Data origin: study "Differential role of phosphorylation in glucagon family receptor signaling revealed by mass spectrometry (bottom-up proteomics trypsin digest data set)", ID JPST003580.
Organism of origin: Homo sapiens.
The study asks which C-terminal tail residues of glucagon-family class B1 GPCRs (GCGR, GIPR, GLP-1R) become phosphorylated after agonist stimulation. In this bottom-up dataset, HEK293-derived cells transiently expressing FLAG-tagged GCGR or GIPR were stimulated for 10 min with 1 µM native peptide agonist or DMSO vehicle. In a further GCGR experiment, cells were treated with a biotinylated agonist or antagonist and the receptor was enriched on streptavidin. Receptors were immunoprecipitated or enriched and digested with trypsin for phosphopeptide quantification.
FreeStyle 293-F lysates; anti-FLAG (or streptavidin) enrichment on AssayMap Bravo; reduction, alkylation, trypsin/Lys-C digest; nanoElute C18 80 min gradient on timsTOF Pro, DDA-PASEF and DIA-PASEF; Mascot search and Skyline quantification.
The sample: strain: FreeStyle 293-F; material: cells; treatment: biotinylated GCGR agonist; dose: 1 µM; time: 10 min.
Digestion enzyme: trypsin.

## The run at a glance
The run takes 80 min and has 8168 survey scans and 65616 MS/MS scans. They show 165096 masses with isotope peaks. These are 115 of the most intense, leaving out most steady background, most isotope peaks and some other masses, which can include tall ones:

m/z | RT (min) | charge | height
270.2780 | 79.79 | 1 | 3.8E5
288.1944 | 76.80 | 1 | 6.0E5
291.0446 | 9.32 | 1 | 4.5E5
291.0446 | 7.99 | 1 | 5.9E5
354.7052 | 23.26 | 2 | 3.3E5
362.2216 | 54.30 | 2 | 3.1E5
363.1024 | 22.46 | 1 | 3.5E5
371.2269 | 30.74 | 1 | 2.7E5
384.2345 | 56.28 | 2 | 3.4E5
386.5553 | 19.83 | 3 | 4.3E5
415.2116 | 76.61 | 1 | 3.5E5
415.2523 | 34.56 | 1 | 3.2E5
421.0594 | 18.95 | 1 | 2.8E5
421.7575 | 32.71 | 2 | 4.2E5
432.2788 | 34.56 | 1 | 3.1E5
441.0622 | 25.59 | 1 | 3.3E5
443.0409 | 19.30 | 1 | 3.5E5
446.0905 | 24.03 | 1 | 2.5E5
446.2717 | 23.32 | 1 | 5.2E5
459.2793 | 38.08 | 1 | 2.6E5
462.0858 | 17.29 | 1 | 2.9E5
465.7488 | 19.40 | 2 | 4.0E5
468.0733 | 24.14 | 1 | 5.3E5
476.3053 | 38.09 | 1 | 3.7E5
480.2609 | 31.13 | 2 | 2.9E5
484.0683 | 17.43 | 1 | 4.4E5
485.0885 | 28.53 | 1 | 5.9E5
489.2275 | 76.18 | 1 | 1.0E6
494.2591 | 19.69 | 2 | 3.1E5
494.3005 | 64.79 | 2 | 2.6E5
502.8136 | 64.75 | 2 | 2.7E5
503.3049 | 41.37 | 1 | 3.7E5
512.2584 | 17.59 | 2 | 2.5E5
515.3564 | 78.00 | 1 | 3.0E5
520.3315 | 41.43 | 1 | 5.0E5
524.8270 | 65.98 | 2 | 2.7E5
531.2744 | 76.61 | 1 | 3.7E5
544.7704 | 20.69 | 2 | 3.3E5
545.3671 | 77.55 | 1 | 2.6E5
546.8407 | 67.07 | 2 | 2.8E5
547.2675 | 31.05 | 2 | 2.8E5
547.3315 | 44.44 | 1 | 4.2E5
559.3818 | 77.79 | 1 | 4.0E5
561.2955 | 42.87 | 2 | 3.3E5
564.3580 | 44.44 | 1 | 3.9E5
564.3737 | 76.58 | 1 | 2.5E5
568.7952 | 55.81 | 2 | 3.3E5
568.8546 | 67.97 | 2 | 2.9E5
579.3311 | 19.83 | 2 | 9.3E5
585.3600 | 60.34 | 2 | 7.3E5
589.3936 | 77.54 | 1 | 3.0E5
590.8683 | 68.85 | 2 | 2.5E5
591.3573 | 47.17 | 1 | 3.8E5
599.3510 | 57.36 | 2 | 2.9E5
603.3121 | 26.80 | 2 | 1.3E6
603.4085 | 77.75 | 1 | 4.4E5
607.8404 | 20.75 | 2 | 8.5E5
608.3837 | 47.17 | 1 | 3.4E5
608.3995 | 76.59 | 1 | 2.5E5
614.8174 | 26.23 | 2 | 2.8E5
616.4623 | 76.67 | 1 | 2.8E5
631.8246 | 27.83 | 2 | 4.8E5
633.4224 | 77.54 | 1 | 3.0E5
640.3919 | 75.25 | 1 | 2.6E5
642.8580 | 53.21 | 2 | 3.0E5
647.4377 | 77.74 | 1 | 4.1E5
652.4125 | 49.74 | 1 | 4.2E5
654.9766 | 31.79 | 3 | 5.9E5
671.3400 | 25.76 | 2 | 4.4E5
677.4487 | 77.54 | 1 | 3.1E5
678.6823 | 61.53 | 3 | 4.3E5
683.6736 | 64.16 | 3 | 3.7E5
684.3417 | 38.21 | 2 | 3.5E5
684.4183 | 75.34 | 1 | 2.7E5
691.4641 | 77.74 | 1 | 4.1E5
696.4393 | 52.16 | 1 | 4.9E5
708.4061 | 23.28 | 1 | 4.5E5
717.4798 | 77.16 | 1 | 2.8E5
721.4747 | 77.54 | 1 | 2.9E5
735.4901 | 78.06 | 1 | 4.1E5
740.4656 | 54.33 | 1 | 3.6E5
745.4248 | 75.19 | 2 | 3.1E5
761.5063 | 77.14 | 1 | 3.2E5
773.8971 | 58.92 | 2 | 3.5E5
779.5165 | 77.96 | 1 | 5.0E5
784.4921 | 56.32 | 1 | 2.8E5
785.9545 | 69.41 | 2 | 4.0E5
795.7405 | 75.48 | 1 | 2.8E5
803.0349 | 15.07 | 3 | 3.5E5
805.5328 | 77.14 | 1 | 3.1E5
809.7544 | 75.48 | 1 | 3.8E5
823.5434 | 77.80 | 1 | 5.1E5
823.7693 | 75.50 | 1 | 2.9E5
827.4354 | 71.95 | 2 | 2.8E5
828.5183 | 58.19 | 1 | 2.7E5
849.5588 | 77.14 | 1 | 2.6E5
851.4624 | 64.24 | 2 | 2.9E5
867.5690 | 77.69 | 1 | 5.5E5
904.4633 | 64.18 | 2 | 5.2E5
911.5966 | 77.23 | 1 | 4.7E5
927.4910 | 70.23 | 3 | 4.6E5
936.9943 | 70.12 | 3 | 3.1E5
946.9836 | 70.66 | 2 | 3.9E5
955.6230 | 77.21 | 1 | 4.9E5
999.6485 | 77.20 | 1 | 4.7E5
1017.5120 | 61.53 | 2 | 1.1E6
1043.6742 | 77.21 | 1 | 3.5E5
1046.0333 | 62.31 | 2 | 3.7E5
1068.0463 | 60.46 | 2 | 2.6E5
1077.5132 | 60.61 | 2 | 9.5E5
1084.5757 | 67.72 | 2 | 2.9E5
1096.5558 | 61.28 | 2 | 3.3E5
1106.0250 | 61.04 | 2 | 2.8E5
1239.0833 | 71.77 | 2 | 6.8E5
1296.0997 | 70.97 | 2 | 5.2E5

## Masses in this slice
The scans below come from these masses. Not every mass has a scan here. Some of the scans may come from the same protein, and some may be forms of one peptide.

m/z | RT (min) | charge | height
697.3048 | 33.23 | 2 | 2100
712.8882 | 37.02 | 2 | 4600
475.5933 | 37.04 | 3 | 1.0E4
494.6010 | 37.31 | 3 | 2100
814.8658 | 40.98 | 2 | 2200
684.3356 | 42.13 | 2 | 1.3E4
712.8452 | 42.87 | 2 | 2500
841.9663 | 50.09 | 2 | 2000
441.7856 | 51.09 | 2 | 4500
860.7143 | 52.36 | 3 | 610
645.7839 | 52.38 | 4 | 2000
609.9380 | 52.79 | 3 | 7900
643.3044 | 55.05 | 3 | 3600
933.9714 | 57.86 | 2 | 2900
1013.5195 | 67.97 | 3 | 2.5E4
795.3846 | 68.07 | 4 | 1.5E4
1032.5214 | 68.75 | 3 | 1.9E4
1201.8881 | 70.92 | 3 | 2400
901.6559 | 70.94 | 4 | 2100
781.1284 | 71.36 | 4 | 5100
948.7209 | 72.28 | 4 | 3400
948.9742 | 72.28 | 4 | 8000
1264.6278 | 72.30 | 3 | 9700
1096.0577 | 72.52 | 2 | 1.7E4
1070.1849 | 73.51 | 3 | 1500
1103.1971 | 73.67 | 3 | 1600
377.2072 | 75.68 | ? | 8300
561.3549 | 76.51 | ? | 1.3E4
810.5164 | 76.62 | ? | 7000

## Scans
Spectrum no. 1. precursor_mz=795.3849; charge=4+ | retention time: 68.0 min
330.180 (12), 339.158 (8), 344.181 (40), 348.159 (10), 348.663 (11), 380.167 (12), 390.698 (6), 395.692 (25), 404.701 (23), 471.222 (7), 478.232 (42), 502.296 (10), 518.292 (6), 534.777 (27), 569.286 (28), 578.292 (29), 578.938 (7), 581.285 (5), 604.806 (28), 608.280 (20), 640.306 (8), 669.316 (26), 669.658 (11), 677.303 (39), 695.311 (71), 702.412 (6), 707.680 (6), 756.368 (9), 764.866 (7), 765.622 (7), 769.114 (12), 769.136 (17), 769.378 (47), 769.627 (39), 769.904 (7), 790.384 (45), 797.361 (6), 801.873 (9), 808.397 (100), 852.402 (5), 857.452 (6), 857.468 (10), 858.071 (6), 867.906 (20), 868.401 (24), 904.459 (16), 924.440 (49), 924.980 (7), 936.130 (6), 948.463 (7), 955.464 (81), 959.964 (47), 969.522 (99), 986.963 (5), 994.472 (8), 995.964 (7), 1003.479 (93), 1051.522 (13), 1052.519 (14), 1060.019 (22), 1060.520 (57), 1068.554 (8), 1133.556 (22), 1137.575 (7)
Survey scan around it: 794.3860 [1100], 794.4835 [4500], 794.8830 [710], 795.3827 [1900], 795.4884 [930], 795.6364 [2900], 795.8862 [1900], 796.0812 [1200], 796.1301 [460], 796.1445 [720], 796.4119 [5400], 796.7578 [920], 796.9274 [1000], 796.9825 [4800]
Sequence: HNQVESIFLSAIDMYGH(cam)QFC(cam)IENLQK, very low or HNQVESIFLSAIDM(cam)YGHQFC(cam)IENLQK, very low
From: Acetyl-CoA carboxylase 1 (ACACA, Q13085), if the peptide is right
Ion assignments, assuming the first: 502.296 [y4], 904.459 [y7], 1051.522 [y8], 380.167 [b3], 608.280 [b5], 695.311 [b6], 348.159 [b6^2], 808.397 [b7], 404.701 [b7^2], 955.464 [b8], 478.232 [b8^2], 1068.554 [b9], 534.777 [b9^2], 578.292 [b10^2], 581.285 [y9-H2O^2], 677.303 [b6-H2O], 339.158 [b6-H2O^2], 790.384 [b7-H2O], 395.692 [b7-H2O^2], 1137.575 [b10-H2O], 569.286 [b10-H2O^2], 604.806 [b11-H2O^2], 471.222 [NQVE internal], 1052.519 [y8 isotope]

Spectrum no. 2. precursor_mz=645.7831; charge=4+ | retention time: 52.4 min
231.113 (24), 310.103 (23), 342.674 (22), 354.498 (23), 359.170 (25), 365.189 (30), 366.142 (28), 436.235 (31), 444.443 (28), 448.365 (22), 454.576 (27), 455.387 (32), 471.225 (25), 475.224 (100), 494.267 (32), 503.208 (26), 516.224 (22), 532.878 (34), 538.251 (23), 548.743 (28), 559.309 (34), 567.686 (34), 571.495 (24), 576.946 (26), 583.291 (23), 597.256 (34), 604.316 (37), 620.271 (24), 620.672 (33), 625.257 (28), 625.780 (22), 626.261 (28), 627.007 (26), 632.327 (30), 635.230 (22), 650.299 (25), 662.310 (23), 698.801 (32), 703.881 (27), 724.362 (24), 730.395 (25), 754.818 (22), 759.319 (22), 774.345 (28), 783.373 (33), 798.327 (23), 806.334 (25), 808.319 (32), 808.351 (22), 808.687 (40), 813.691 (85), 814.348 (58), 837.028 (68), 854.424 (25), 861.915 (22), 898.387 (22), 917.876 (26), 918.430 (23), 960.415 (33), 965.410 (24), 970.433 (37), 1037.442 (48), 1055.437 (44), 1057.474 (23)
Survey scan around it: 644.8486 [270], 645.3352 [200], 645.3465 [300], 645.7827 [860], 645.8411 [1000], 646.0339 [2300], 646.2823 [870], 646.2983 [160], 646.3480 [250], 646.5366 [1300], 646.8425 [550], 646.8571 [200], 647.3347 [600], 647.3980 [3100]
Sequence: AAGGLHEFADSQFGHC(cam)FSWGENR, high
From: Acetyl-CoA carboxylase 1 (ACACA, Q13085)
Ion assignments: 475.224 [y4], 1055.437 [y8], 625.257 [y10^2], 698.801 [y11^2], 806.334 [y13^2], 1037.442 [y17^2], 837.028 [y22^3], 783.373 [b8], 854.424 [b9], 960.415 [b18^2], 754.818 [b15-NH3^2]

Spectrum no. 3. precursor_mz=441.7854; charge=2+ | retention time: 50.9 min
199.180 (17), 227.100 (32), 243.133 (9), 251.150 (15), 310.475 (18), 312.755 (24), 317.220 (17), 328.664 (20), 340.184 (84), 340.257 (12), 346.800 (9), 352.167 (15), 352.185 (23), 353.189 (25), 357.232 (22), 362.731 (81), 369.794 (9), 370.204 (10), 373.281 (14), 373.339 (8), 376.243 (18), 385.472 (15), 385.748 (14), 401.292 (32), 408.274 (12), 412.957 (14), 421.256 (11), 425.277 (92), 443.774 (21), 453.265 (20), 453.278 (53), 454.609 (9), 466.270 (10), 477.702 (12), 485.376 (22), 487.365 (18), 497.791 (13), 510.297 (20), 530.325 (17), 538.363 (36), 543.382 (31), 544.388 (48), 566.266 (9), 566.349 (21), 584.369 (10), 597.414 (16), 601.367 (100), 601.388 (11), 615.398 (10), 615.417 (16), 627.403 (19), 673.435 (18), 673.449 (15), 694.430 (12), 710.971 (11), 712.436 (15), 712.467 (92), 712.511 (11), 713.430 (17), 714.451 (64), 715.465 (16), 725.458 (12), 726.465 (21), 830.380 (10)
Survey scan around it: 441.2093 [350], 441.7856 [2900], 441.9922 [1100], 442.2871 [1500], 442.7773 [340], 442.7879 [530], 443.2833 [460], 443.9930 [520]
Sequence: no reliable match

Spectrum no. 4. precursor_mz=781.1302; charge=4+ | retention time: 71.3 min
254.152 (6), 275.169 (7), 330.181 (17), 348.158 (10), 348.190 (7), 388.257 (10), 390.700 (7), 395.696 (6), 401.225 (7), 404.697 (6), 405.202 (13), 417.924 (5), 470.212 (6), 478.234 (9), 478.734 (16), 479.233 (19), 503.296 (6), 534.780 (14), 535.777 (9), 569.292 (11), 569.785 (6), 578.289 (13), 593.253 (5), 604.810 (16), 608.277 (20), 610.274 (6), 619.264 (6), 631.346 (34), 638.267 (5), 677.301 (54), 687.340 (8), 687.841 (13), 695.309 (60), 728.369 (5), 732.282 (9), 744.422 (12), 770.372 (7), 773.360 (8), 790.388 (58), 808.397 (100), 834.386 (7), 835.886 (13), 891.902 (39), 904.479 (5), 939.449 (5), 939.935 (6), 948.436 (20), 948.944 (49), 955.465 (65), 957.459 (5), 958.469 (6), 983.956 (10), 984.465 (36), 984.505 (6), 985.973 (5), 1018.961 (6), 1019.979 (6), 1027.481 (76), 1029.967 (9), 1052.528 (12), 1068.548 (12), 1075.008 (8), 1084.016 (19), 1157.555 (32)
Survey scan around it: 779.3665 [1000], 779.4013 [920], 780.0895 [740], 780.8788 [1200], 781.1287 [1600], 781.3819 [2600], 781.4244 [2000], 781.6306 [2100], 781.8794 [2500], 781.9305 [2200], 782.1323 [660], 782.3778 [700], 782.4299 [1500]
Sequence: HNQVESIFLSAIDMYGHQFC(cam)IENLQK, very high
From: Acetyl-CoA carboxylase 1 (ACACA, Q13085)
Ion assignments: 275.169 [y2], 388.257 [y3], 631.346 [y5], 744.422 [y6], 687.340 [y11^2], 834.386 [y13^2], 891.902 [y14^2], 948.436 [y15^2], 983.956 [y16^2], 1027.481 [y17^2], 1084.016 [y18^2], 1157.555 [y19^2], 957.459 [y24^3], 479.233 [b4], 608.277 [b5], 695.309 [b6], 348.158 [b6^2], 808.397 [b7], 404.697 [b7^2], 955.465 [b8], 478.234 [b8^2], 1068.548 [b9], 534.780 [b9^2], 578.289 [b10^2], 939.449 [y15-H2O^2], 939.935 [y15-NH3^2], 1018.961 [y17-NH3^2], 1075.008 [y18-H2O^2], 677.301 [b6-H2O], 790.388 [b7-H2O], 395.696 [b7-H2O^2], 569.292 [b10-H2O^2], 569.785 [b10-NH3^2], 604.810 [b11-H2O^2], 330.181 [SIF-H2O internal], 348.190 [SIF internal], 470.212 [GHQF internal], 687.841 [y11^2 isotope]

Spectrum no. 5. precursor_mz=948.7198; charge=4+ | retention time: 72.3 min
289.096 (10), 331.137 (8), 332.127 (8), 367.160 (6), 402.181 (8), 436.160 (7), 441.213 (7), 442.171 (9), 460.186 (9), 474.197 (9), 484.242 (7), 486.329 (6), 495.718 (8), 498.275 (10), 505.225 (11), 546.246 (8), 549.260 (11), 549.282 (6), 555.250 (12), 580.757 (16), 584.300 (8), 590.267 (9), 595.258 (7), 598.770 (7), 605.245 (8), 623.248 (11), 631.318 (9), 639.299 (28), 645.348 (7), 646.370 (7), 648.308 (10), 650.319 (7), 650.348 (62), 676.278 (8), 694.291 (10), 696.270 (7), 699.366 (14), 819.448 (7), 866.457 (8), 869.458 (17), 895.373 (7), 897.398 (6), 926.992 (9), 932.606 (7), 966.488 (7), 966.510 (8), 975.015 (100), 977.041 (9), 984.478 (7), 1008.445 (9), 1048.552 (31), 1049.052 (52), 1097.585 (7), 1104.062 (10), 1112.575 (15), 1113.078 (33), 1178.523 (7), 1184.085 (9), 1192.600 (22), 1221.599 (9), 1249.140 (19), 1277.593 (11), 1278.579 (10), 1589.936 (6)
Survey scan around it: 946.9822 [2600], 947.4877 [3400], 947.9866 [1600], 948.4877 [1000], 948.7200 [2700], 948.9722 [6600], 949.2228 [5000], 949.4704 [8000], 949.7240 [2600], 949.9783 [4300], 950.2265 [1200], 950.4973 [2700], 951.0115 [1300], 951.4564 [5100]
Sequence: EMAQYASNITSVLC(cam)QFPSQQIANILDSHAATLNR, high
From: Acetyl-CoA carboxylase 1 (ACACA, Q13085)
Ion assignments: 869.458 [y8], 984.478 [y9], 1097.585 [y10], 549.282 [y10^2], 975.015 [y18^2], 650.348 [y18^3], 1048.552 [y19^2], 699.366 [y19^3], 1112.575 [y20^2], 1192.600 [y21^2], 1249.140 [y22^2], 966.510 [y26^3], 1221.599 [y33^3], 332.127 [b3], 460.186 [b4], 623.248 [b5], 694.291 [b6], 895.373 [b8], 1008.445 [b9], 966.488 [y9-H2O], 484.242 [y9-NH3^2], 1104.062 [y20-NH3^2], 1184.085 [y21-NH3^2], 442.171 [b4-H2O], 605.245 [b5-H2O], 676.278 [b6-H2O], 1178.523 [b11-H2O], 1277.593 [b12-H2O], 1278.579 [b12-NH3], 595.258 [a5], 289.096 [C(cam)Q internal], 402.181 [LC(cam)Q internal], 441.213 [PSQQ internal], 1049.052 [y19^2 isotope], 1113.078 [y20^2 isotope]

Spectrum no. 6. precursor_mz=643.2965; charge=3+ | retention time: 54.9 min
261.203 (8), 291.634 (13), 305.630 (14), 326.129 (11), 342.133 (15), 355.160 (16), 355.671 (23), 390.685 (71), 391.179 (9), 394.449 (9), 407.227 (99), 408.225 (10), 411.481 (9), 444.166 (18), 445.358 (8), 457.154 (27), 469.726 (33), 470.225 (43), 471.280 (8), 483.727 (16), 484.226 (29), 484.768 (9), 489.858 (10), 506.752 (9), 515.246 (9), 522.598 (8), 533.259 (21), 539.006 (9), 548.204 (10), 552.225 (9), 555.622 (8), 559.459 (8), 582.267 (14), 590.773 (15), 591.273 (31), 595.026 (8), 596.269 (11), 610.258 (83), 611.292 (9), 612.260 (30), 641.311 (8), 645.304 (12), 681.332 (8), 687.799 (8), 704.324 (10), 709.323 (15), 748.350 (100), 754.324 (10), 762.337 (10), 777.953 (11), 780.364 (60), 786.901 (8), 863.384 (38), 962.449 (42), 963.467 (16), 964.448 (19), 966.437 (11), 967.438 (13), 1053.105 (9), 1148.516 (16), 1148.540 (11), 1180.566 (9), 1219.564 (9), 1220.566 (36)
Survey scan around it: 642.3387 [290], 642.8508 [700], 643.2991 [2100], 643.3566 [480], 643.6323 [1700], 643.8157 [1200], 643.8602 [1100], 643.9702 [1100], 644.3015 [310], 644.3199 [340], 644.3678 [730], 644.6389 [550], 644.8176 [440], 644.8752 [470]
Sequence: H(cam)MFHVAWVDPEDPYK, very low or (cam)-HMFHVAWVDPEDPYK, very low or HM(cam)FHVAWVDPEDPYK, very low
From: Acetyl-CoA carboxylase 1 (ACACA, Q13085), if the peptide is right
Ion assignments, assuming the first: 407.227 [y3], 748.350 [y6], 863.384 [y7], 962.449 [y8], 1148.516 [y9], 1219.564 [y10], 326.129 [b2], 610.258 [b4], 305.630 [b4^2], 709.323 [b5], 355.160 [b5^2], 780.364 [b6], 390.685 [b6^2], 966.437 [b7], 483.727 [b7^2], 533.259 [b8^2], 590.773 [b9^2], 681.332 [a5], 964.448 [precursor^2], 342.133 [DPE internal], 515.246 [MFHV internal], 967.438 [b7 isotope]

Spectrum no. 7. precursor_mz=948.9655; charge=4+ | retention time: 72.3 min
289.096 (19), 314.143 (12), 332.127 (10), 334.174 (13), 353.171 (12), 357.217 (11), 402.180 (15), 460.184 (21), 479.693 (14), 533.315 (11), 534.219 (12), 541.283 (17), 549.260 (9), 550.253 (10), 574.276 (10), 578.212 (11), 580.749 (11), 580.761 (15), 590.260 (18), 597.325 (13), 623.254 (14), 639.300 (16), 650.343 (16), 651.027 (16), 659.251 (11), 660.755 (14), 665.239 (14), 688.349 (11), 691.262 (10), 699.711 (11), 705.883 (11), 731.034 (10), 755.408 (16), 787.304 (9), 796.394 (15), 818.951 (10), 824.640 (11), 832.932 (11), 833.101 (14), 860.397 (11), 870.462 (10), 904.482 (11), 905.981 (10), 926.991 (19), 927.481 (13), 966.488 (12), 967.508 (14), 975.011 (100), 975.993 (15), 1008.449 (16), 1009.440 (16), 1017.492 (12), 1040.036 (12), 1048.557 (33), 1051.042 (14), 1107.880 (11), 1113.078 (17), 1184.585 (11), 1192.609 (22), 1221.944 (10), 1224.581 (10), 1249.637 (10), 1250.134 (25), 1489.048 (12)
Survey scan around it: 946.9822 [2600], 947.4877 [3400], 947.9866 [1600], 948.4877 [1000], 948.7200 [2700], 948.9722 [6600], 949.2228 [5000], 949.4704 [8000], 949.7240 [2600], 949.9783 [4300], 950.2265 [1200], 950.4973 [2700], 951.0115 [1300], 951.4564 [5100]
Compared with scan 5, this peptide measures about 0.98 Da heavier. Shared peaks include that scan's b3, b4, b5, b9, y18^2, y18^3 and y19^2. Moved by the same mass, divided by the ion's charge: that scan's y20^2 to 1113.078, y22^2 to 1249.637, y33^3 to 1221.944.
Sequence: EMAQYASNITSVLC(cam)Q(deam)FPSQQIANILDSHAATLNR, low or EMAQYASNITSVLC(cam)QFPSQQIANILDSHAATLNR via the M+1 peak, very low or EMAQYASN(deam)ITSVLC(cam)QFPSQQIANILDSHAATLNR, very low
From: Acetyl-CoA carboxylase 1 (ACACA, Q13085), if the peptide is right
Ion assignments, assuming the first: 818.951 [y15^2], 975.011 [y18^2], 650.343 [y18^3], 1048.557 [y19^2], 1113.078 [y20^2], 1249.637 [y22^2], 1221.944 [y33^3], 332.127 [b3], 460.184 [b4], 623.254 [b5], 1008.449 [b9], 966.488 [y9-H2O], 597.325 [y11-NH3^2], 1040.036 [y19-NH3^2], 1184.585 [y21-NH3^2], 357.217 [AATL internal], 1250.134 [y22^2 isotope]

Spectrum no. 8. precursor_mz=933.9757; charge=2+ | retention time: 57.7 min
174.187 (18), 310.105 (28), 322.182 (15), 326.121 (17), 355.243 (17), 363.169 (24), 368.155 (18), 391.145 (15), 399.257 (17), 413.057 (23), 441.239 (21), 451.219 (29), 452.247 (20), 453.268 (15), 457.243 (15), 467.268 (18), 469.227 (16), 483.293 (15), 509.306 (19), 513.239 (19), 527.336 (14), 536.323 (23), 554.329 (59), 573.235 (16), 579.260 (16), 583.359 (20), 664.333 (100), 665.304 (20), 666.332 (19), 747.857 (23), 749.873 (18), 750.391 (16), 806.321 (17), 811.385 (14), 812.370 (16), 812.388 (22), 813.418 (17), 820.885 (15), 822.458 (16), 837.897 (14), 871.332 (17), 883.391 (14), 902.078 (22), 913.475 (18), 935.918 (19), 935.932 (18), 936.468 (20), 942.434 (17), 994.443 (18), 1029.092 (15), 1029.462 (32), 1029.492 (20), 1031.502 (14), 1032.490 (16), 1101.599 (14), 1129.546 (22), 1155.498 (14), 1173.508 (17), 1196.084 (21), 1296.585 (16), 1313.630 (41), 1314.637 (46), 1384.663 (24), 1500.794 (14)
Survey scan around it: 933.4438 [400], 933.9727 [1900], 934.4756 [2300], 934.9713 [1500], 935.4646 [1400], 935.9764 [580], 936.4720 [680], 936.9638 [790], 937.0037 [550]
Sequence: IIQQAGQVW(diox)FPDSAFK, low
From: Acetyl-CoA carboxylase 1 (ACACA, Q13085), if the peptide is right
Ion assignments: 452.247 [y4], 664.333 [y6], 811.385 [y7], 1029.462 [y8], 1313.630 [y11], 1384.663 [y12], 820.885 [y14^2], 483.293 [b4], 554.329 [b5], 1296.585 [y11-NH3], 747.857 [y13-H2O^2], 812.370 [y14-NH3^2], 536.323 [b5-H2O], 1314.637 [y11 isotope]

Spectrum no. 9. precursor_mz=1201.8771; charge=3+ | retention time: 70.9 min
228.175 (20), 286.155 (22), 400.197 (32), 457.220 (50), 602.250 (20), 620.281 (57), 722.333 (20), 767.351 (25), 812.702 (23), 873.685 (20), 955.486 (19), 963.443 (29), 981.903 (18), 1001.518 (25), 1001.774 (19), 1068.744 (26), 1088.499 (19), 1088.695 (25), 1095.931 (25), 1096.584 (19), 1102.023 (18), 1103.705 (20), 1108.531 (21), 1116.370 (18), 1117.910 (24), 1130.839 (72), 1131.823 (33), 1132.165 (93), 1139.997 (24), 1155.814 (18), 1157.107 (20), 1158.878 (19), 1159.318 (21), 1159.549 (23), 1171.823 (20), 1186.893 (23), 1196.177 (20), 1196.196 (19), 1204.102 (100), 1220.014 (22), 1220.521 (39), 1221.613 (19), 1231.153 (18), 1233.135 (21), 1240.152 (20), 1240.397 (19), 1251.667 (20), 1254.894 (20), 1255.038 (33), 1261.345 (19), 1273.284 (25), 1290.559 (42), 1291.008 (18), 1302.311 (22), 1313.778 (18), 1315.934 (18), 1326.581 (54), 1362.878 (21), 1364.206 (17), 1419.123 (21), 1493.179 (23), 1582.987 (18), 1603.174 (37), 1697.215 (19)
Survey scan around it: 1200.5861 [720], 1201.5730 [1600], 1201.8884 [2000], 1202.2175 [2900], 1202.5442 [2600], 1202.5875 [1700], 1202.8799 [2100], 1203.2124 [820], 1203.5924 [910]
Sequence: NVWGYFSVAAAGGLHEFADSQFGHC(cam)FSWGENR, low
From: Acetyl-CoA carboxylase 1 (ACACA, Q13085), if the peptide is right
Ion assignments: 1255.038 [y22^2], 1290.559 [y23^2], 1419.123 [y26^2], 400.197 [b3], 457.220 [b4], 620.281 [b5], 767.351 [b6], 1196.196 [precursor-NH3^3]

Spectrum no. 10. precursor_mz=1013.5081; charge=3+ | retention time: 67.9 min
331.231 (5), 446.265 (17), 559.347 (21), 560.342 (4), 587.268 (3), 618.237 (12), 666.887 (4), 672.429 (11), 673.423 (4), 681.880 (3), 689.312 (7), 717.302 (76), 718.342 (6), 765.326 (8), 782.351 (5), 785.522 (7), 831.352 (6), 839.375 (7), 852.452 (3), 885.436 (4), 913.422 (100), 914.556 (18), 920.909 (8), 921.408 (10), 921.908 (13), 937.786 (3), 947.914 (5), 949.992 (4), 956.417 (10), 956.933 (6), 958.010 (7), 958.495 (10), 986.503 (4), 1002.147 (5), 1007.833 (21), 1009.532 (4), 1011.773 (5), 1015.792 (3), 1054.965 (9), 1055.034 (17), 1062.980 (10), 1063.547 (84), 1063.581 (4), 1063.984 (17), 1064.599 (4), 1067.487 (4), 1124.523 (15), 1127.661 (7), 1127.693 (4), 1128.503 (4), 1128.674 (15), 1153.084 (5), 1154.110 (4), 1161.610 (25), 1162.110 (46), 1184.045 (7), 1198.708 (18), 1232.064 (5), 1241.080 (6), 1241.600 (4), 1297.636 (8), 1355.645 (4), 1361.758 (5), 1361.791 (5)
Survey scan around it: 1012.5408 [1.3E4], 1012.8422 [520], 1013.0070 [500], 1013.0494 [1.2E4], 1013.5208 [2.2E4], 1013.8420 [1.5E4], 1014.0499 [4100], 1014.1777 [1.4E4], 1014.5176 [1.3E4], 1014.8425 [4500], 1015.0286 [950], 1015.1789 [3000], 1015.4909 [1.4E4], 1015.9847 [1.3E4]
Sequence: MADHYVPVPGGPNNNNYANVELILDIAK, very high
From: Acetyl-CoA carboxylase 1 (ACACA, Q13085)
Ion assignments: 331.231 [y3], 446.265 [y4], 559.347 [y5], 672.429 [y6], 785.522 [y7], 914.556 [y8], 1127.661 [y10], 1198.708 [y11], 1361.758 [y12], 852.452 [y15^2], 958.010 [y17^2], 986.503 [y18^2], 1063.547 [y20^2], 1161.610 [y22^2], 618.237 [b5], 717.302 [b6], 913.422 [b8], 1067.487 [b10], 1124.523 [b11], 782.351 [b15^2], 839.375 [b16^2], 920.909 [b17^2], 956.417 [b18^2], 1062.980 [b20^2], 1184.045 [b22^2], 1055.034 [y20-NH3^2], 1153.084 [y22-NH3^2], 947.914 [b18-NH3^2], 1232.064 [b23-NH3^2], 689.312 [a6], 1007.833 [precursor-NH3^3], 921.408 [b17^2 isotope], 921.908 [b17^2 2nd isotope], 1162.110 [y22^2 isotope]

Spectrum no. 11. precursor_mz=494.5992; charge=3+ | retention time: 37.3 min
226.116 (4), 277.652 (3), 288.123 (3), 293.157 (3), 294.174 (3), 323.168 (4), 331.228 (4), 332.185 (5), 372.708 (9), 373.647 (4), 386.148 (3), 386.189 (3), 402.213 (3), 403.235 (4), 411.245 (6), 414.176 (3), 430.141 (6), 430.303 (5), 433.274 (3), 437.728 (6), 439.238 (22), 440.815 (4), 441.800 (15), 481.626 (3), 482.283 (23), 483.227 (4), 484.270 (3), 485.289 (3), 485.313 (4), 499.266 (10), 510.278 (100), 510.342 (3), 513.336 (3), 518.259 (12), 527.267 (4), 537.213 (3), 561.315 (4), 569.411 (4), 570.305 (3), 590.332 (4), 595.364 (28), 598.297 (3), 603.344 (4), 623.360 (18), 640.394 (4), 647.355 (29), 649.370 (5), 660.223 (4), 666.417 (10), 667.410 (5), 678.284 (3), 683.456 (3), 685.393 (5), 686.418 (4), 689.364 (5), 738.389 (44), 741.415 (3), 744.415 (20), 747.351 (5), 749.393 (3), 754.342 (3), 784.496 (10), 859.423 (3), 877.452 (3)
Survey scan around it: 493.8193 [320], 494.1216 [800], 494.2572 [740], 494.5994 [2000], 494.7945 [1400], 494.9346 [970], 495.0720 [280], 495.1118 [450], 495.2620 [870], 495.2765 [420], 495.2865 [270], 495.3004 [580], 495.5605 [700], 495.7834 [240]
Sequence: (cam)-RPGAALDPGC(cam)VLAK, moderate
From: Acetyl-CoA carboxylase 1 (ACACA, Q13085), if the peptide is right
Ion assignments: 331.228 [y3], 430.303 [y4], 590.332 [y5], 647.355 [y6], 744.415 [y7], 372.708 [y7^2], 859.423 [y8], 439.238 [b4], 510.278 [b5], 623.360 [b6], 738.389 [b7], 437.728 [b9-H2O^2], 411.245 [a4], 482.283 [a5], 595.364 [a6], 226.116 [PGA internal], 430.141 [DPGC(cam) internal], 527.267 [PGC(cam)VL internal], 598.297 [PGC(cam)VLA internal]

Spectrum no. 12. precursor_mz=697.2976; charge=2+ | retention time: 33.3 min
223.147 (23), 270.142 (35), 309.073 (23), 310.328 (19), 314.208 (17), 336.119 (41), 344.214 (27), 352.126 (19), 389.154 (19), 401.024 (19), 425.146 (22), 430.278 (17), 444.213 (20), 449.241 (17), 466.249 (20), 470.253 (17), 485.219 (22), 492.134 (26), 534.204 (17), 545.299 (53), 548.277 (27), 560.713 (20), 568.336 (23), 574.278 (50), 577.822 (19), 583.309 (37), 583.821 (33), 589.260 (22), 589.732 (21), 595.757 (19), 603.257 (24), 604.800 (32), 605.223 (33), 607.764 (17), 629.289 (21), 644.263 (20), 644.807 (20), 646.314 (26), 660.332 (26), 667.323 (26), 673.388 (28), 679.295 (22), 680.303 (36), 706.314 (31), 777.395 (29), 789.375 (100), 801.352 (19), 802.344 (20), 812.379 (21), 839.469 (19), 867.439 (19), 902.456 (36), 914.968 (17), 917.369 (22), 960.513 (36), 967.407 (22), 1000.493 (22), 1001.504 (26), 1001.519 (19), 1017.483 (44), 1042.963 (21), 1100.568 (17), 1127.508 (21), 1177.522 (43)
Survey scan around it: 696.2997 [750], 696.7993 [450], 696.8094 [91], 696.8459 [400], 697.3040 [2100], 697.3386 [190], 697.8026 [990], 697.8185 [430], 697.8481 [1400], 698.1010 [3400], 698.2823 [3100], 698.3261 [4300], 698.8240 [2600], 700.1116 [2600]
Sequence: TDC(cam)DIEDDRLAA, very high
From: Acetyl-CoA carboxylase 1 (ACACA, Q13085)
Ion assignments: 430.278 [y4], 545.299 [y5], 660.332 [y6], 789.375 [y7], 902.456 [y8], 1017.483 [y9], 1177.522 [y10], 589.260 [y10^2], 492.134 [b4], 605.223 [b5], 560.713 [b9^2], 644.263 [b11-NH3^2]

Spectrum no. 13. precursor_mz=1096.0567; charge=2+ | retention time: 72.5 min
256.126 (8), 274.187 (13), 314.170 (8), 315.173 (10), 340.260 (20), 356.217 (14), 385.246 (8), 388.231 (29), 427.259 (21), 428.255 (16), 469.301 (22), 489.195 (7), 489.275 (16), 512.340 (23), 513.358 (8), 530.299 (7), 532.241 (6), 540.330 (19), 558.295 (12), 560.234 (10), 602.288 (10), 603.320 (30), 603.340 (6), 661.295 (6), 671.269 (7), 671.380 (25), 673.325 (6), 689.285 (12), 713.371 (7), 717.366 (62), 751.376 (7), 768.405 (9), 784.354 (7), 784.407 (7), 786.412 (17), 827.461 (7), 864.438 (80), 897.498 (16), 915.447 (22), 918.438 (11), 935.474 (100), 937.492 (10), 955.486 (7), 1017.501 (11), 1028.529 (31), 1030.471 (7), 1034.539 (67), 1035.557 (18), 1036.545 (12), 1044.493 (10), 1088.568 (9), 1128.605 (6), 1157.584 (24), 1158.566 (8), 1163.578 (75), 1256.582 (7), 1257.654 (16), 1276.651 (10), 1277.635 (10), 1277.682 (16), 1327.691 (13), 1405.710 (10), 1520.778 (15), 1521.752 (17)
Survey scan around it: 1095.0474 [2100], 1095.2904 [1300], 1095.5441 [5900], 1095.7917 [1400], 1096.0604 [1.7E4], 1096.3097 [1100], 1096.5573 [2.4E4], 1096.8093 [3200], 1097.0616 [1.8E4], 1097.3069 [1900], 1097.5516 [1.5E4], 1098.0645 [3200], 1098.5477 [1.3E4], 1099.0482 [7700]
Sequence: LLLEAMDELEVAFNNTNVR, very high
From: Acetyl-CoA carboxylase 1 (ACACA, Q13085)
Ion assignments: 274.187 [y2], 388.231 [y3], 489.275 [y4], 603.320 [y5], 717.366 [y6], 864.438 [y7], 935.474 [y8], 1034.539 [y9], 1163.578 [y10], 1276.651 [y11], 1405.710 [y12], 340.260 [b3], 469.301 [b4], 540.330 [b5], 671.380 [b6], 786.412 [b7], 915.447 [b8], 1028.529 [b9], 1157.584 [b10], 1327.691 [b12], 918.438 [y8-NH3], 1017.501 [y9-NH3], 768.405 [b7-H2O], 314.170 [LEA internal], 356.217 [LLE internal]

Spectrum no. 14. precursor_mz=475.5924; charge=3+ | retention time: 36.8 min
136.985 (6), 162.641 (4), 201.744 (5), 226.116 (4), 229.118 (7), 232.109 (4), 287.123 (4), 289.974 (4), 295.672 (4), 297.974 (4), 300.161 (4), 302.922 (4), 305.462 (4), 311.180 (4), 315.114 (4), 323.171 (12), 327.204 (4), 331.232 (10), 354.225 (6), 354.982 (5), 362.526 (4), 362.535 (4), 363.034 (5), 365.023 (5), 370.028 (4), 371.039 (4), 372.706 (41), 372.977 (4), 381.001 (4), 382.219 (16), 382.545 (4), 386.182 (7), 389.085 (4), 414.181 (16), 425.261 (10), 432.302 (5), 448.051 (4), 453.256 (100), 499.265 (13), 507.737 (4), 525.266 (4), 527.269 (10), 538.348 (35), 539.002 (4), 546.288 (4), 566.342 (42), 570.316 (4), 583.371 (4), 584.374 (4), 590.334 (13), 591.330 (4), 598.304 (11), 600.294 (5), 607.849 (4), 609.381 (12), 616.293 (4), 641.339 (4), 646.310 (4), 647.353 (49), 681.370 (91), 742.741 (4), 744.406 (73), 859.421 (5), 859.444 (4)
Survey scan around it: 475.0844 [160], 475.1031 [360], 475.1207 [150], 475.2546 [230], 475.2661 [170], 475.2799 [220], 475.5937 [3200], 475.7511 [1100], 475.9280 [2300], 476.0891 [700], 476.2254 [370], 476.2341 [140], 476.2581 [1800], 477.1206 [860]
Sequence: RPGAALDPGC(cam)VLAK, very high
From: Acetyl-CoA carboxylase 1 (ACACA, Q13085)
Ion assignments: 331.232 [y3], 590.334 [y5], 295.672 [y5^2], 647.353 [y6], 744.406 [y7], 372.706 [y7^2], 859.444 [y8], 311.180 [b3], 382.219 [b4], 453.256 [b5], 566.342 [b6], 681.370 [b7], 354.225 [a4], 425.261 [a5], 538.348 [a6], 226.116 [PGA internal], 229.118 [LD internal], 315.114 [PGC(cam) internal], 414.181 [PGC(cam)V internal], 525.266 [PGAALD internal], 598.304 [PGC(cam)VLA internal]

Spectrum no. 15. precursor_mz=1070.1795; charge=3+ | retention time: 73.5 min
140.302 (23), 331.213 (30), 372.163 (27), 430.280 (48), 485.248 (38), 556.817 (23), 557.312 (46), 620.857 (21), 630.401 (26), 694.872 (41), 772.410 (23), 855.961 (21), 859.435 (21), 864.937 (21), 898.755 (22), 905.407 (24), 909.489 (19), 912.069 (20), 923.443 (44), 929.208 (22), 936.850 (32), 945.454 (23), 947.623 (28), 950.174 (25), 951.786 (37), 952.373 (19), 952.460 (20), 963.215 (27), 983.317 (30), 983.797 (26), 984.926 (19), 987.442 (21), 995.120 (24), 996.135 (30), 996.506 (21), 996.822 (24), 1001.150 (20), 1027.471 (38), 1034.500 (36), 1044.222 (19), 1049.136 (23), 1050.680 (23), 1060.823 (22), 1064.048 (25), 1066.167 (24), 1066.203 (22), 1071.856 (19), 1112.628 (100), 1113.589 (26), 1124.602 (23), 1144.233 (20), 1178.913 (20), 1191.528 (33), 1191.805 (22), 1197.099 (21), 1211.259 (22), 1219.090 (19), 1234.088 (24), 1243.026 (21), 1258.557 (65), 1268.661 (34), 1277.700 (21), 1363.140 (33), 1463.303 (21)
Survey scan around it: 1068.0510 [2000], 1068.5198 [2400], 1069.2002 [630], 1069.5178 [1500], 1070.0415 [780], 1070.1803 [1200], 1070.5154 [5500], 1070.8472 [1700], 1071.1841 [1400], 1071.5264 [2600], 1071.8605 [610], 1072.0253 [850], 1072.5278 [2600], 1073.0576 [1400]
Sequence: GQWLSGFFDYGSFSEIM(ox)QPWAQTVVVGR, high
From: Acetyl-CoA carboxylase 1 (ACACA, Q13085)
Ion assignments: 331.213 [y3], 430.280 [y4], 630.401 [y6], 1112.628 [y10], 556.817 [y10^2], 372.163 [b3], 485.248 [b4], 923.443 [b8], 1258.557 [b11]

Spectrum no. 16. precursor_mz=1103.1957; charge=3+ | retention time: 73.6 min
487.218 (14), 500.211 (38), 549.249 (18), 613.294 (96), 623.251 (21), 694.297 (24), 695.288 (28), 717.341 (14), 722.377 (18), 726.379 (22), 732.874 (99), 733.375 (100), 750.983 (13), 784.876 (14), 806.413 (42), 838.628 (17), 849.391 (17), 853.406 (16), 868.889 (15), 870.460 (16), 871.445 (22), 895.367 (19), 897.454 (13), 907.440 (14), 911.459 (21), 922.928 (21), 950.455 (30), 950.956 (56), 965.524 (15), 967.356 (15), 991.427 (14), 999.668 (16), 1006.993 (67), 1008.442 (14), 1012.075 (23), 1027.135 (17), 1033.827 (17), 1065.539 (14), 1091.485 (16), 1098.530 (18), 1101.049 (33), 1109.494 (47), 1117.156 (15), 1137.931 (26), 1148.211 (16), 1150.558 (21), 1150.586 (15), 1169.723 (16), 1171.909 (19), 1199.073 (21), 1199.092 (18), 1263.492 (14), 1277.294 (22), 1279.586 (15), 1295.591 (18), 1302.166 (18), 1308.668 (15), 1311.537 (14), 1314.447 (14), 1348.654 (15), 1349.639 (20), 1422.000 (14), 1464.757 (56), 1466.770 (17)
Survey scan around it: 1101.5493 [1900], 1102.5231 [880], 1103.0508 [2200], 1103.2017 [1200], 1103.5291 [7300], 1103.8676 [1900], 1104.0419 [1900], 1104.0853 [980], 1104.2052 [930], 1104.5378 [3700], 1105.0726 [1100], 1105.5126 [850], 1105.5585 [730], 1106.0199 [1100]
Against scan 5, the neutral mass is about 484.28 Da lighter. Recurring here: that scan's b5, b6, b8 and b9. Shifted by that mass, divided by the ion's charge: that scan's y10 to 613.294 (y6 here), y18^2 to 732.874 (y14^2 here), y19^2 to 806.413 (y15^2 here), y21^2 to 950.455 (y17^2 here), y22^2 to 1006.993 (y18^2 here).
Sequence: EMAQYASNITSVLC(cam)QFPSQQIANILDSHAA, high
From: Acetyl-CoA carboxylase 1 (ACACA, Q13085)
Ion assignments: 500.211 [y5], 613.294 [y6], 726.379 [y7], 911.459 [y9], 1464.757 [y14], 732.874 [y14^2], 806.413 [y15^2], 950.455 [y17^2], 1006.993 [y18^2], 1150.558 [y21^2], 623.251 [b5], 694.297 [b6], 895.367 [b8], 1008.442 [b9], 1109.494 [b10], 1295.591 [b12], 991.427 [b9-NH3], 1091.485 [b10-H2O], 549.249 [LC(cam)QF internal], 733.375 [y14^2 isotope], 950.956 [y17^2 isotope]

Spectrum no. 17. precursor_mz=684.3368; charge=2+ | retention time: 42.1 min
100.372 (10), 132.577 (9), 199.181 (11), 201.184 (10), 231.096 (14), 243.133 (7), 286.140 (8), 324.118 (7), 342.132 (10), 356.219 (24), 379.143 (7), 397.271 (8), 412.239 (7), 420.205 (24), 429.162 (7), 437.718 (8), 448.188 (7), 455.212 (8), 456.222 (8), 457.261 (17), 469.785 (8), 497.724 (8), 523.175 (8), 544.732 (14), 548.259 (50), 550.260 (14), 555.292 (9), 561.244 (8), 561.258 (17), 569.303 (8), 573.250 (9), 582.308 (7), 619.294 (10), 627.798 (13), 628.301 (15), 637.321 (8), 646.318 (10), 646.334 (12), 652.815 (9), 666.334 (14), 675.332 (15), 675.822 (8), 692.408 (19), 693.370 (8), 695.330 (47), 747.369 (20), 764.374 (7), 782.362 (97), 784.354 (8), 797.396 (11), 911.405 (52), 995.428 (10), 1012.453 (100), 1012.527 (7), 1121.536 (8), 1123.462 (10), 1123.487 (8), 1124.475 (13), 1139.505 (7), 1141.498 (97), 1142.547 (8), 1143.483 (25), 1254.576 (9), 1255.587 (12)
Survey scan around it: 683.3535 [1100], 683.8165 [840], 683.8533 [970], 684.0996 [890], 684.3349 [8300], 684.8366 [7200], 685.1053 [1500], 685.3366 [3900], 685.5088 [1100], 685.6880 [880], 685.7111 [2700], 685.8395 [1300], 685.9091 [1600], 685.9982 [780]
Sequence: LLETESFQMNR, very high
From: Acetyl-CoA carboxylase 1 (ACACA, Q13085)
Ion assignments: 420.205 [y3], 548.259 [y4], 695.330 [y5], 782.362 [y6], 911.405 [y7], 1012.453 [y8], 1141.498 [y9], 1254.576 [y10], 627.798 [y10^2], 356.219 [b3], 457.261 [b4], 995.428 [y8-NH3], 497.724 [y8-H2O^2], 1123.487 [y9-H2O], 1124.475 [y9-NH3], 199.181 [a2], 675.332 [precursor-H2O^2], 675.822 [precursor-NH3^2], 231.096 [ET internal], 243.133 [LE internal], 628.301 [y10^2 isotope], 1255.587 [y10 isotope]

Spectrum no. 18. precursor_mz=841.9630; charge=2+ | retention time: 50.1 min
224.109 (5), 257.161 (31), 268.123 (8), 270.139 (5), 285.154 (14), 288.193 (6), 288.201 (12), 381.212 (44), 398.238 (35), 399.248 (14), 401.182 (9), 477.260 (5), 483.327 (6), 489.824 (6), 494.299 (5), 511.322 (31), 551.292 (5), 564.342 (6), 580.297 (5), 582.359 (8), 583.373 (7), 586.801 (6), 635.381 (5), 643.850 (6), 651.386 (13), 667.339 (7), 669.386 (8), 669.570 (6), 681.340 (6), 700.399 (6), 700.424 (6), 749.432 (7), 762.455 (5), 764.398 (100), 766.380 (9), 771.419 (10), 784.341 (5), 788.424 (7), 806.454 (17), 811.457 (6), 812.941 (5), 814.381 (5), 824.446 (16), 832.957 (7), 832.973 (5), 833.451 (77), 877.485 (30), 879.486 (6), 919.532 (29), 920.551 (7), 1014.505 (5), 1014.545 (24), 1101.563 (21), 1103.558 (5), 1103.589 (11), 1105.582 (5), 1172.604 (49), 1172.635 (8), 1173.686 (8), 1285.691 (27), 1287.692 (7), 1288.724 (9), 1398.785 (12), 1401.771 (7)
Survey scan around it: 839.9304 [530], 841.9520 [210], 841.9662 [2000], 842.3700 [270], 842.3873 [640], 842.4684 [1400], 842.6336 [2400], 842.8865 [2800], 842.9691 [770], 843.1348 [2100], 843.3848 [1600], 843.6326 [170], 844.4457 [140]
Sequence: (cam)-QVLIASHLPSYELR, moderate
From: Acetyl-CoA carboxylase 1 (ACACA, Q13085), if the peptide is right
Ion assignments: 288.201 [y2], 667.339 [y5], 764.398 [y6], 877.485 [y7], 1014.545 [y8], 1101.563 [y9], 551.292 [y9^2], 1172.604 [y10], 586.801 [y10^2], 1285.691 [y11], 1398.785 [y12], 749.432 [y13^2], 285.154 [b2], 398.238 [b3], 511.322 [b4], 582.359 [b5], 669.386 [b6], 806.454 [b7], 919.532 [b8], 381.212 [b3-NH3], 494.299 [b4-NH3], 564.342 [b5-H2O], 651.386 [b6-H2O], 257.161 [a2], 483.327 [a4], 832.957 [precursor-H2O^2], 833.451 [precursor-NH3^2]

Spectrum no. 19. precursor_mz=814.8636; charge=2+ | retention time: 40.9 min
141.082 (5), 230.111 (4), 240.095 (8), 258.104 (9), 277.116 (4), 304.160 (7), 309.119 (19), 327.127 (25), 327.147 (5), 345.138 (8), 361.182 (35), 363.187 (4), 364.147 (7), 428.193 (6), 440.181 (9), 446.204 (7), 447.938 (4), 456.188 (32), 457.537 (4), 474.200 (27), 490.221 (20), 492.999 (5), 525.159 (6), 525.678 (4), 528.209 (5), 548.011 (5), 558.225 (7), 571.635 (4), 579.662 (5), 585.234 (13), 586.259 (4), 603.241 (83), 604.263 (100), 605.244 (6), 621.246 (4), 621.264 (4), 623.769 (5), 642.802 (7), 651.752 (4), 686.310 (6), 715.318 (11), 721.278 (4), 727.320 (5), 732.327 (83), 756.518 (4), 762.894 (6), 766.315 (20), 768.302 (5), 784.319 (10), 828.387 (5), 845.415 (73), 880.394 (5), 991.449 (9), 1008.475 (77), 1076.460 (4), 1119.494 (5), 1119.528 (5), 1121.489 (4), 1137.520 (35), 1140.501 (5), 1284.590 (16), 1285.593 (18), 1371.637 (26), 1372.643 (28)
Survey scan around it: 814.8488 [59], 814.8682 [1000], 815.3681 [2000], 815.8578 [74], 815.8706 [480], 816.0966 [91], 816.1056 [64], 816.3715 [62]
Sequence: (cam)-EASFEYLQNEGER, low or E(cam)ASFEYLQNEGER, very low
From: Acetyl-CoA carboxylase 1 (ACACA, Q13085) (or a close relative), if the peptide is right
Ion assignments, assuming the first: 304.160 [y2], 361.182 [y3], 490.221 [y4], 604.263 [y5], 732.327 [y6], 845.415 [y7], 1008.475 [y8], 1137.520 [y9], 1284.590 [y10], 642.802 [y10^2], 1371.637 [y11], 686.310 [y11^2], 258.104 [b2], 345.138 [b3], 621.246 [b5], 784.319 [b6], 586.259 [y5-H2O], 828.387 [y7-NH3], 991.449 [y8-NH3], 1119.494 [y9-H2O], 240.095 [b2-H2O], 327.127 [b3-H2O], 474.200 [b4-H2O], 603.241 [b5-H2O], 766.315 [b6-H2O], 1121.489 [b9-H2O], 230.111 [a2], 277.116 [FE internal], 364.147 [SFE internal], 440.181 [FEY internal], 1285.593 [y10 isotope], 1372.643 [y11 isotope]

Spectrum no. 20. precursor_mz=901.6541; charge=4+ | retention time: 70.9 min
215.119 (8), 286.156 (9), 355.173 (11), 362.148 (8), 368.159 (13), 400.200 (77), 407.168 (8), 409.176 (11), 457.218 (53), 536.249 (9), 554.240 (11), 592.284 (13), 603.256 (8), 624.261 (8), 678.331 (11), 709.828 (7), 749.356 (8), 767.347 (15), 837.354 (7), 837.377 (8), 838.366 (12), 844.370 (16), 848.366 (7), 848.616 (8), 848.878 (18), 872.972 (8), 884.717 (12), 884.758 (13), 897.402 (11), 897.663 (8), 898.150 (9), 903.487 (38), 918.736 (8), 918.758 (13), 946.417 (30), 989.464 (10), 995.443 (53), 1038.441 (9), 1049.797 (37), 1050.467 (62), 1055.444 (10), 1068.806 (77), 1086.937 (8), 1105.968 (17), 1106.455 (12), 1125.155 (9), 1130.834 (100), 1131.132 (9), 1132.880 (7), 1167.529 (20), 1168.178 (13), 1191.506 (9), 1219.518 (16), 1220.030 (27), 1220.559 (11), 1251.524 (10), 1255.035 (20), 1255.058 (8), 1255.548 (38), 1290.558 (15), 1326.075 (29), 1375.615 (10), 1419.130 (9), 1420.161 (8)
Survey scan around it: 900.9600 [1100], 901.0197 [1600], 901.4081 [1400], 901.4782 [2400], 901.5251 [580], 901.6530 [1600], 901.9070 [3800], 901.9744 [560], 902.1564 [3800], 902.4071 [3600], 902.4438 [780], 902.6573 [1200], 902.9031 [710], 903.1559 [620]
Sequence: NVWGYFSVAAAGGLHEFADSQFGHC(cam)FSWGENR, high
From: Acetyl-CoA carboxylase 1 (ACACA, Q13085)
Ion assignments: 1055.444 [y8], 1105.968 [y18^2], 1219.518 [y21^2], 1255.035 [y22^2], 1290.558 [y23^2], 1326.075 [y24^2], 1375.615 [y25^2], 1419.130 [y26^2], 946.417 [y26^3], 995.443 [y27^3], 1049.797 [y28^3], 1068.806 [y29^3], 1130.834 [y30^3], 400.200 [b3], 457.218 [b4], 767.347 [b6], 603.256 [b5-NH3], 837.354 [b7-NH3], 897.402 [precursor-NH3^4], 286.156 [VW internal], 368.159 [GYF internal], 407.168 [WGY internal], 554.240 [WGYF internal], 1220.030 [y21^2 isotope], 1255.548 [y22^2 isotope]

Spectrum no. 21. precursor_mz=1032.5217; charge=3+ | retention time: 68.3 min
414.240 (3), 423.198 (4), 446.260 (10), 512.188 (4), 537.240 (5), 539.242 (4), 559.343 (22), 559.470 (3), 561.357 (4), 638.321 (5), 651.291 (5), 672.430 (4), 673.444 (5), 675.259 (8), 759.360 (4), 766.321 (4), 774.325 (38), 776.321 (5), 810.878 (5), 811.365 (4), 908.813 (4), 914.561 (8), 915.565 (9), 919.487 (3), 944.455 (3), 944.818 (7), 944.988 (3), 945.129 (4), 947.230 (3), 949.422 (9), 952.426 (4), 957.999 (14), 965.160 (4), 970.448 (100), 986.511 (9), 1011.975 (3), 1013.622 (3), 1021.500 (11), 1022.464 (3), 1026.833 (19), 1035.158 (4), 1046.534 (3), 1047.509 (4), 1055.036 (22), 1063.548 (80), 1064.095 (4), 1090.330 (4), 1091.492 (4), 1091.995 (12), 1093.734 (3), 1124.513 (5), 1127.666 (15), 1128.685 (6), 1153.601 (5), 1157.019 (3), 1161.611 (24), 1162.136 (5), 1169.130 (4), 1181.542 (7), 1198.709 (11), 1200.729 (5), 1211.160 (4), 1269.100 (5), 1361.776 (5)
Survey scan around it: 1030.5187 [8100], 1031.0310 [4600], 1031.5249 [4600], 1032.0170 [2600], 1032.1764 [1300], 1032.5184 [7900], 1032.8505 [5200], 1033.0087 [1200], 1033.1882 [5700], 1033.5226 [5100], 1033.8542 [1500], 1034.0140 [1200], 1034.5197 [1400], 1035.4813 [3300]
Sequence: (cam)-MADHYVPVPGGPNNNNYANVELILDIAK, very low or MADH(cam)YVPVPGGPNNNNYANVELILDIAK, very low
From: Acetyl-CoA carboxylase 1 (ACACA, Q13085), if the peptide is right
Ion assignments, assuming the first: 446.260 [y4], 559.343 [y5], 672.430 [y6], 914.561 [y8], 1013.622 [y9], 1127.666 [y10], 1198.709 [y11], 1361.776 [y12], 957.999 [y17^2], 986.511 [y18^2], 1063.548 [y20^2], 1161.611 [y22^2], 1211.160 [y23^2], 512.188 [b4], 675.259 [b5], 774.325 [b6], 970.448 [b8], 1124.513 [b10], 1181.542 [b11], 810.878 [b15^2], 949.422 [b17^2], 1091.492 [b20^2], 1269.100 [b23^2], 1055.036 [y20-NH3^2], 952.426 [b8-H2O], 1026.833 [precursor-NH3^3], 423.198 [PGGPN internal], 537.240 [PGGPNN internal]

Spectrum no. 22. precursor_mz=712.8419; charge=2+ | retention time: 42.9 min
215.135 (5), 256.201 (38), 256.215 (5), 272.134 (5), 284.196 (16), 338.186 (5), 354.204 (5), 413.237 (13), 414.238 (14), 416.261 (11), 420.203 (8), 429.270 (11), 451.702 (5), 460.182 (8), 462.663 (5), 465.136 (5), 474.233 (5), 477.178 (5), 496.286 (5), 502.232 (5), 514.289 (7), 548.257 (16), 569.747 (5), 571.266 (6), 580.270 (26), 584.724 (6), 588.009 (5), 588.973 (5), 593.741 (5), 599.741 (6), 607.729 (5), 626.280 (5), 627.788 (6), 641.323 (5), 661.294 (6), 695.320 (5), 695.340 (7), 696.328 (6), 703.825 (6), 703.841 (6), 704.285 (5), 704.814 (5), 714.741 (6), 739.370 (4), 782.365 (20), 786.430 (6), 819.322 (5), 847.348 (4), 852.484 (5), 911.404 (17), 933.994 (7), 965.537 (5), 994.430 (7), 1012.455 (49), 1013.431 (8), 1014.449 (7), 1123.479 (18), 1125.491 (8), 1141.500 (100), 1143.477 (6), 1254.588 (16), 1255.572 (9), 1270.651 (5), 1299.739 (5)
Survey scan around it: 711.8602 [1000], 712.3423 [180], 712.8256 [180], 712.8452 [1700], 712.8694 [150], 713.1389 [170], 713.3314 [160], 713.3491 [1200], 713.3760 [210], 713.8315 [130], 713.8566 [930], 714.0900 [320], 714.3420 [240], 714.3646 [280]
Compared with scan 17, this peptide measures about 57.01 Da heavier. The peaks in common include scan 17's y4, y5, y6, y7, y8, y9, y10 and y10^2. Shifted by that mass: that scan's b3 to 413.237.
Sequence: (cam)-LLETESFQMNR, high
From: Acetyl-CoA carboxylase 1 (ACACA, Q13085)
Ion assignments: 420.203 [y3], 548.257 [y4], 695.320 [y5], 782.365 [y6], 911.404 [y7], 1012.455 [y8], 1141.500 [y9], 1254.588 [y10], 627.788 [y10^2], 284.196 [b2], 413.237 [b3], 514.289 [b4], 272.134 [y2-NH3], 994.430 [y8-H2O], 1123.479 [y9-H2O], 496.286 [b4-H2O], 256.201 [a2], 703.841 [precursor-H2O^2]

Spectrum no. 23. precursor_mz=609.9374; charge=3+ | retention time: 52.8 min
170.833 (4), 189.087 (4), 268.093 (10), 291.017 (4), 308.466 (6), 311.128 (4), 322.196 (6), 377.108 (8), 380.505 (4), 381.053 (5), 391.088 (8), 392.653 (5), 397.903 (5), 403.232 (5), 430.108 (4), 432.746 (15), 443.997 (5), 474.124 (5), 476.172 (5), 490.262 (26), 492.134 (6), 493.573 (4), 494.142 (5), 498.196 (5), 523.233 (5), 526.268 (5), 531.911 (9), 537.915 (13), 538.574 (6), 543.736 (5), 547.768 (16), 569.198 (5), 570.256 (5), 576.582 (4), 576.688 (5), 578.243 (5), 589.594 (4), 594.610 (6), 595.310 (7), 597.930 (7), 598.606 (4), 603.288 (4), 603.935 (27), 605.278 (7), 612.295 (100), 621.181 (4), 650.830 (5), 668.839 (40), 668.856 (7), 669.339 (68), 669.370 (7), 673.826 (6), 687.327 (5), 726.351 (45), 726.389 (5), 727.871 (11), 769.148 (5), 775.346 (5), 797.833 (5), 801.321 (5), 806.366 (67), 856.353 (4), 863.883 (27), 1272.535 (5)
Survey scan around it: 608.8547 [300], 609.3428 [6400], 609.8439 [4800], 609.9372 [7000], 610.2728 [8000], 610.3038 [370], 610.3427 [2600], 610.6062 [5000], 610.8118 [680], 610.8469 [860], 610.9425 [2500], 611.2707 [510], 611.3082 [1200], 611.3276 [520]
Sequence: TDC(cam)DIEDDRLAAMFR, very high
From: Acetyl-CoA carboxylase 1 (ACACA, Q13085)
Ion assignments: 595.310 [y5], 432.746 [y7^2], 490.262 [y8^2], 547.768 [y9^2], 612.295 [y10^2], 668.839 [y11^2], 726.351 [y12^2], 806.366 [y13^2], 537.915 [y13^3], 863.883 [y14^2], 377.108 [b3], 492.134 [b4], 603.288 [y10-H2O^2], 474.124 [b4-H2O], 189.087 [a2], 603.935 [precursor-H2O^3]

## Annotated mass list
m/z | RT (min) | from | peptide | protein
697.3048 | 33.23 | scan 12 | TDC(cam)DIEDDRLAA | ACACA
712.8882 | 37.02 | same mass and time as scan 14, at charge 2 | RPGAALDPGC(cam)VLAK | ACACA
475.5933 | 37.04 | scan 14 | RPGAALDPGC(cam)VLAK | ACACA
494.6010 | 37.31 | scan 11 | (cam)-RPGAALDPGC(cam)VLAK (uncertain) | ACACA, if the peptide is right
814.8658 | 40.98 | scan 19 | (cam)-EASFEYLQNEGER (uncertain) | ACACA (or a close relative), if the peptide is right
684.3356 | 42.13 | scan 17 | LLETESFQMNR | ACACA
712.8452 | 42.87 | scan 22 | (cam)-LLETESFQMNR | ACACA
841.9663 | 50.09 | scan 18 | (cam)-QVLIASHLPSYELR (uncertain) | ACACA, if the peptide is right
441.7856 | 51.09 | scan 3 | unassigned | -
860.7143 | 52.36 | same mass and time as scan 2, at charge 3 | AAGGLHEFADSQFGHC(cam)FSWGENR | ACACA
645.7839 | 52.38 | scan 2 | AAGGLHEFADSQFGHC(cam)FSWGENR | ACACA
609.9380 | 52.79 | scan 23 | TDC(cam)DIEDDRLAAMFR | ACACA
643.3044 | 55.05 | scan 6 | H(cam)MFHVAWVDPEDPYK (only a guess) | ACACA, if the peptide is right
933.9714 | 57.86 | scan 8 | IIQQAGQVW(diox)FPDSAFK (only a guess) | ACACA, if the peptide is right
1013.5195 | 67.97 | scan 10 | MADHYVPVPGGPNNNNYANVELILDIAK | ACACA
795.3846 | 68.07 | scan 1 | HNQVESIFLSAIDMYGH(cam)QFC(cam)IENLQK (only a guess) | ACACA, if the peptide is right
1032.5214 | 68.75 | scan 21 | (cam)-MADHYVPVPGGPNNNNYANVELILDIAK (only a guess) | ACACA, if the peptide is right
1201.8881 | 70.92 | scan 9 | NVWGYFSVAAAGGLHEFADSQFGHC(cam)FSWGENR (uncertain) | ACACA, if the peptide is right
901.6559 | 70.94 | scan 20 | NVWGYFSVAAAGGLHEFADSQFGHC(cam)FSWGENR | ACACA
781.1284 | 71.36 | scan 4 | HNQVESIFLSAIDMYGHQFC(cam)IENLQK | ACACA
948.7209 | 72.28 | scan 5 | EMAQYASNITSVLC(cam)QFPSQQIANILDSHAATLNR | ACACA
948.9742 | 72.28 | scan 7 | EMAQYASNITSVLC(cam)Q(deam)FPSQQIANILDSHAATLNR (uncertain) | ACACA, if the peptide is right
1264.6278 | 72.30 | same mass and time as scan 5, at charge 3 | EMAQYASNITSVLC(cam)QFPSQQIANILDSHAATLNR | ACACA
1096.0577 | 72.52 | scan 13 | LLLEAMDELEVAFNNTNVR | ACACA
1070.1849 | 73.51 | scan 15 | GQWLSGFFDYGSFSEIM(ox)QPWAQTVVVGR | ACACA
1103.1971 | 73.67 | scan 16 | EMAQYASNITSVLC(cam)QFPSQQIANILDSHAA | ACACA
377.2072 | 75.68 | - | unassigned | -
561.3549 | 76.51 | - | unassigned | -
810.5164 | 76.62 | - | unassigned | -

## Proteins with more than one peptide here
- Scans 2, 4, 5, 10, 12, 13, 14, 15, 16, 17, 20, 22 and 23: 12 peptides of Acetyl-CoA carboxylase 1 (ACACA, Q13085). These scans cover residues 171-198, 536-567, 597-607, 804-817, 921-954, 1097-1122, 1295-1309, 1449-1467 and 1948-1975 of its 2346 residues. Scans 1, 6, 7, 8, 9, 11, 18, 19 and 21 may belong here too.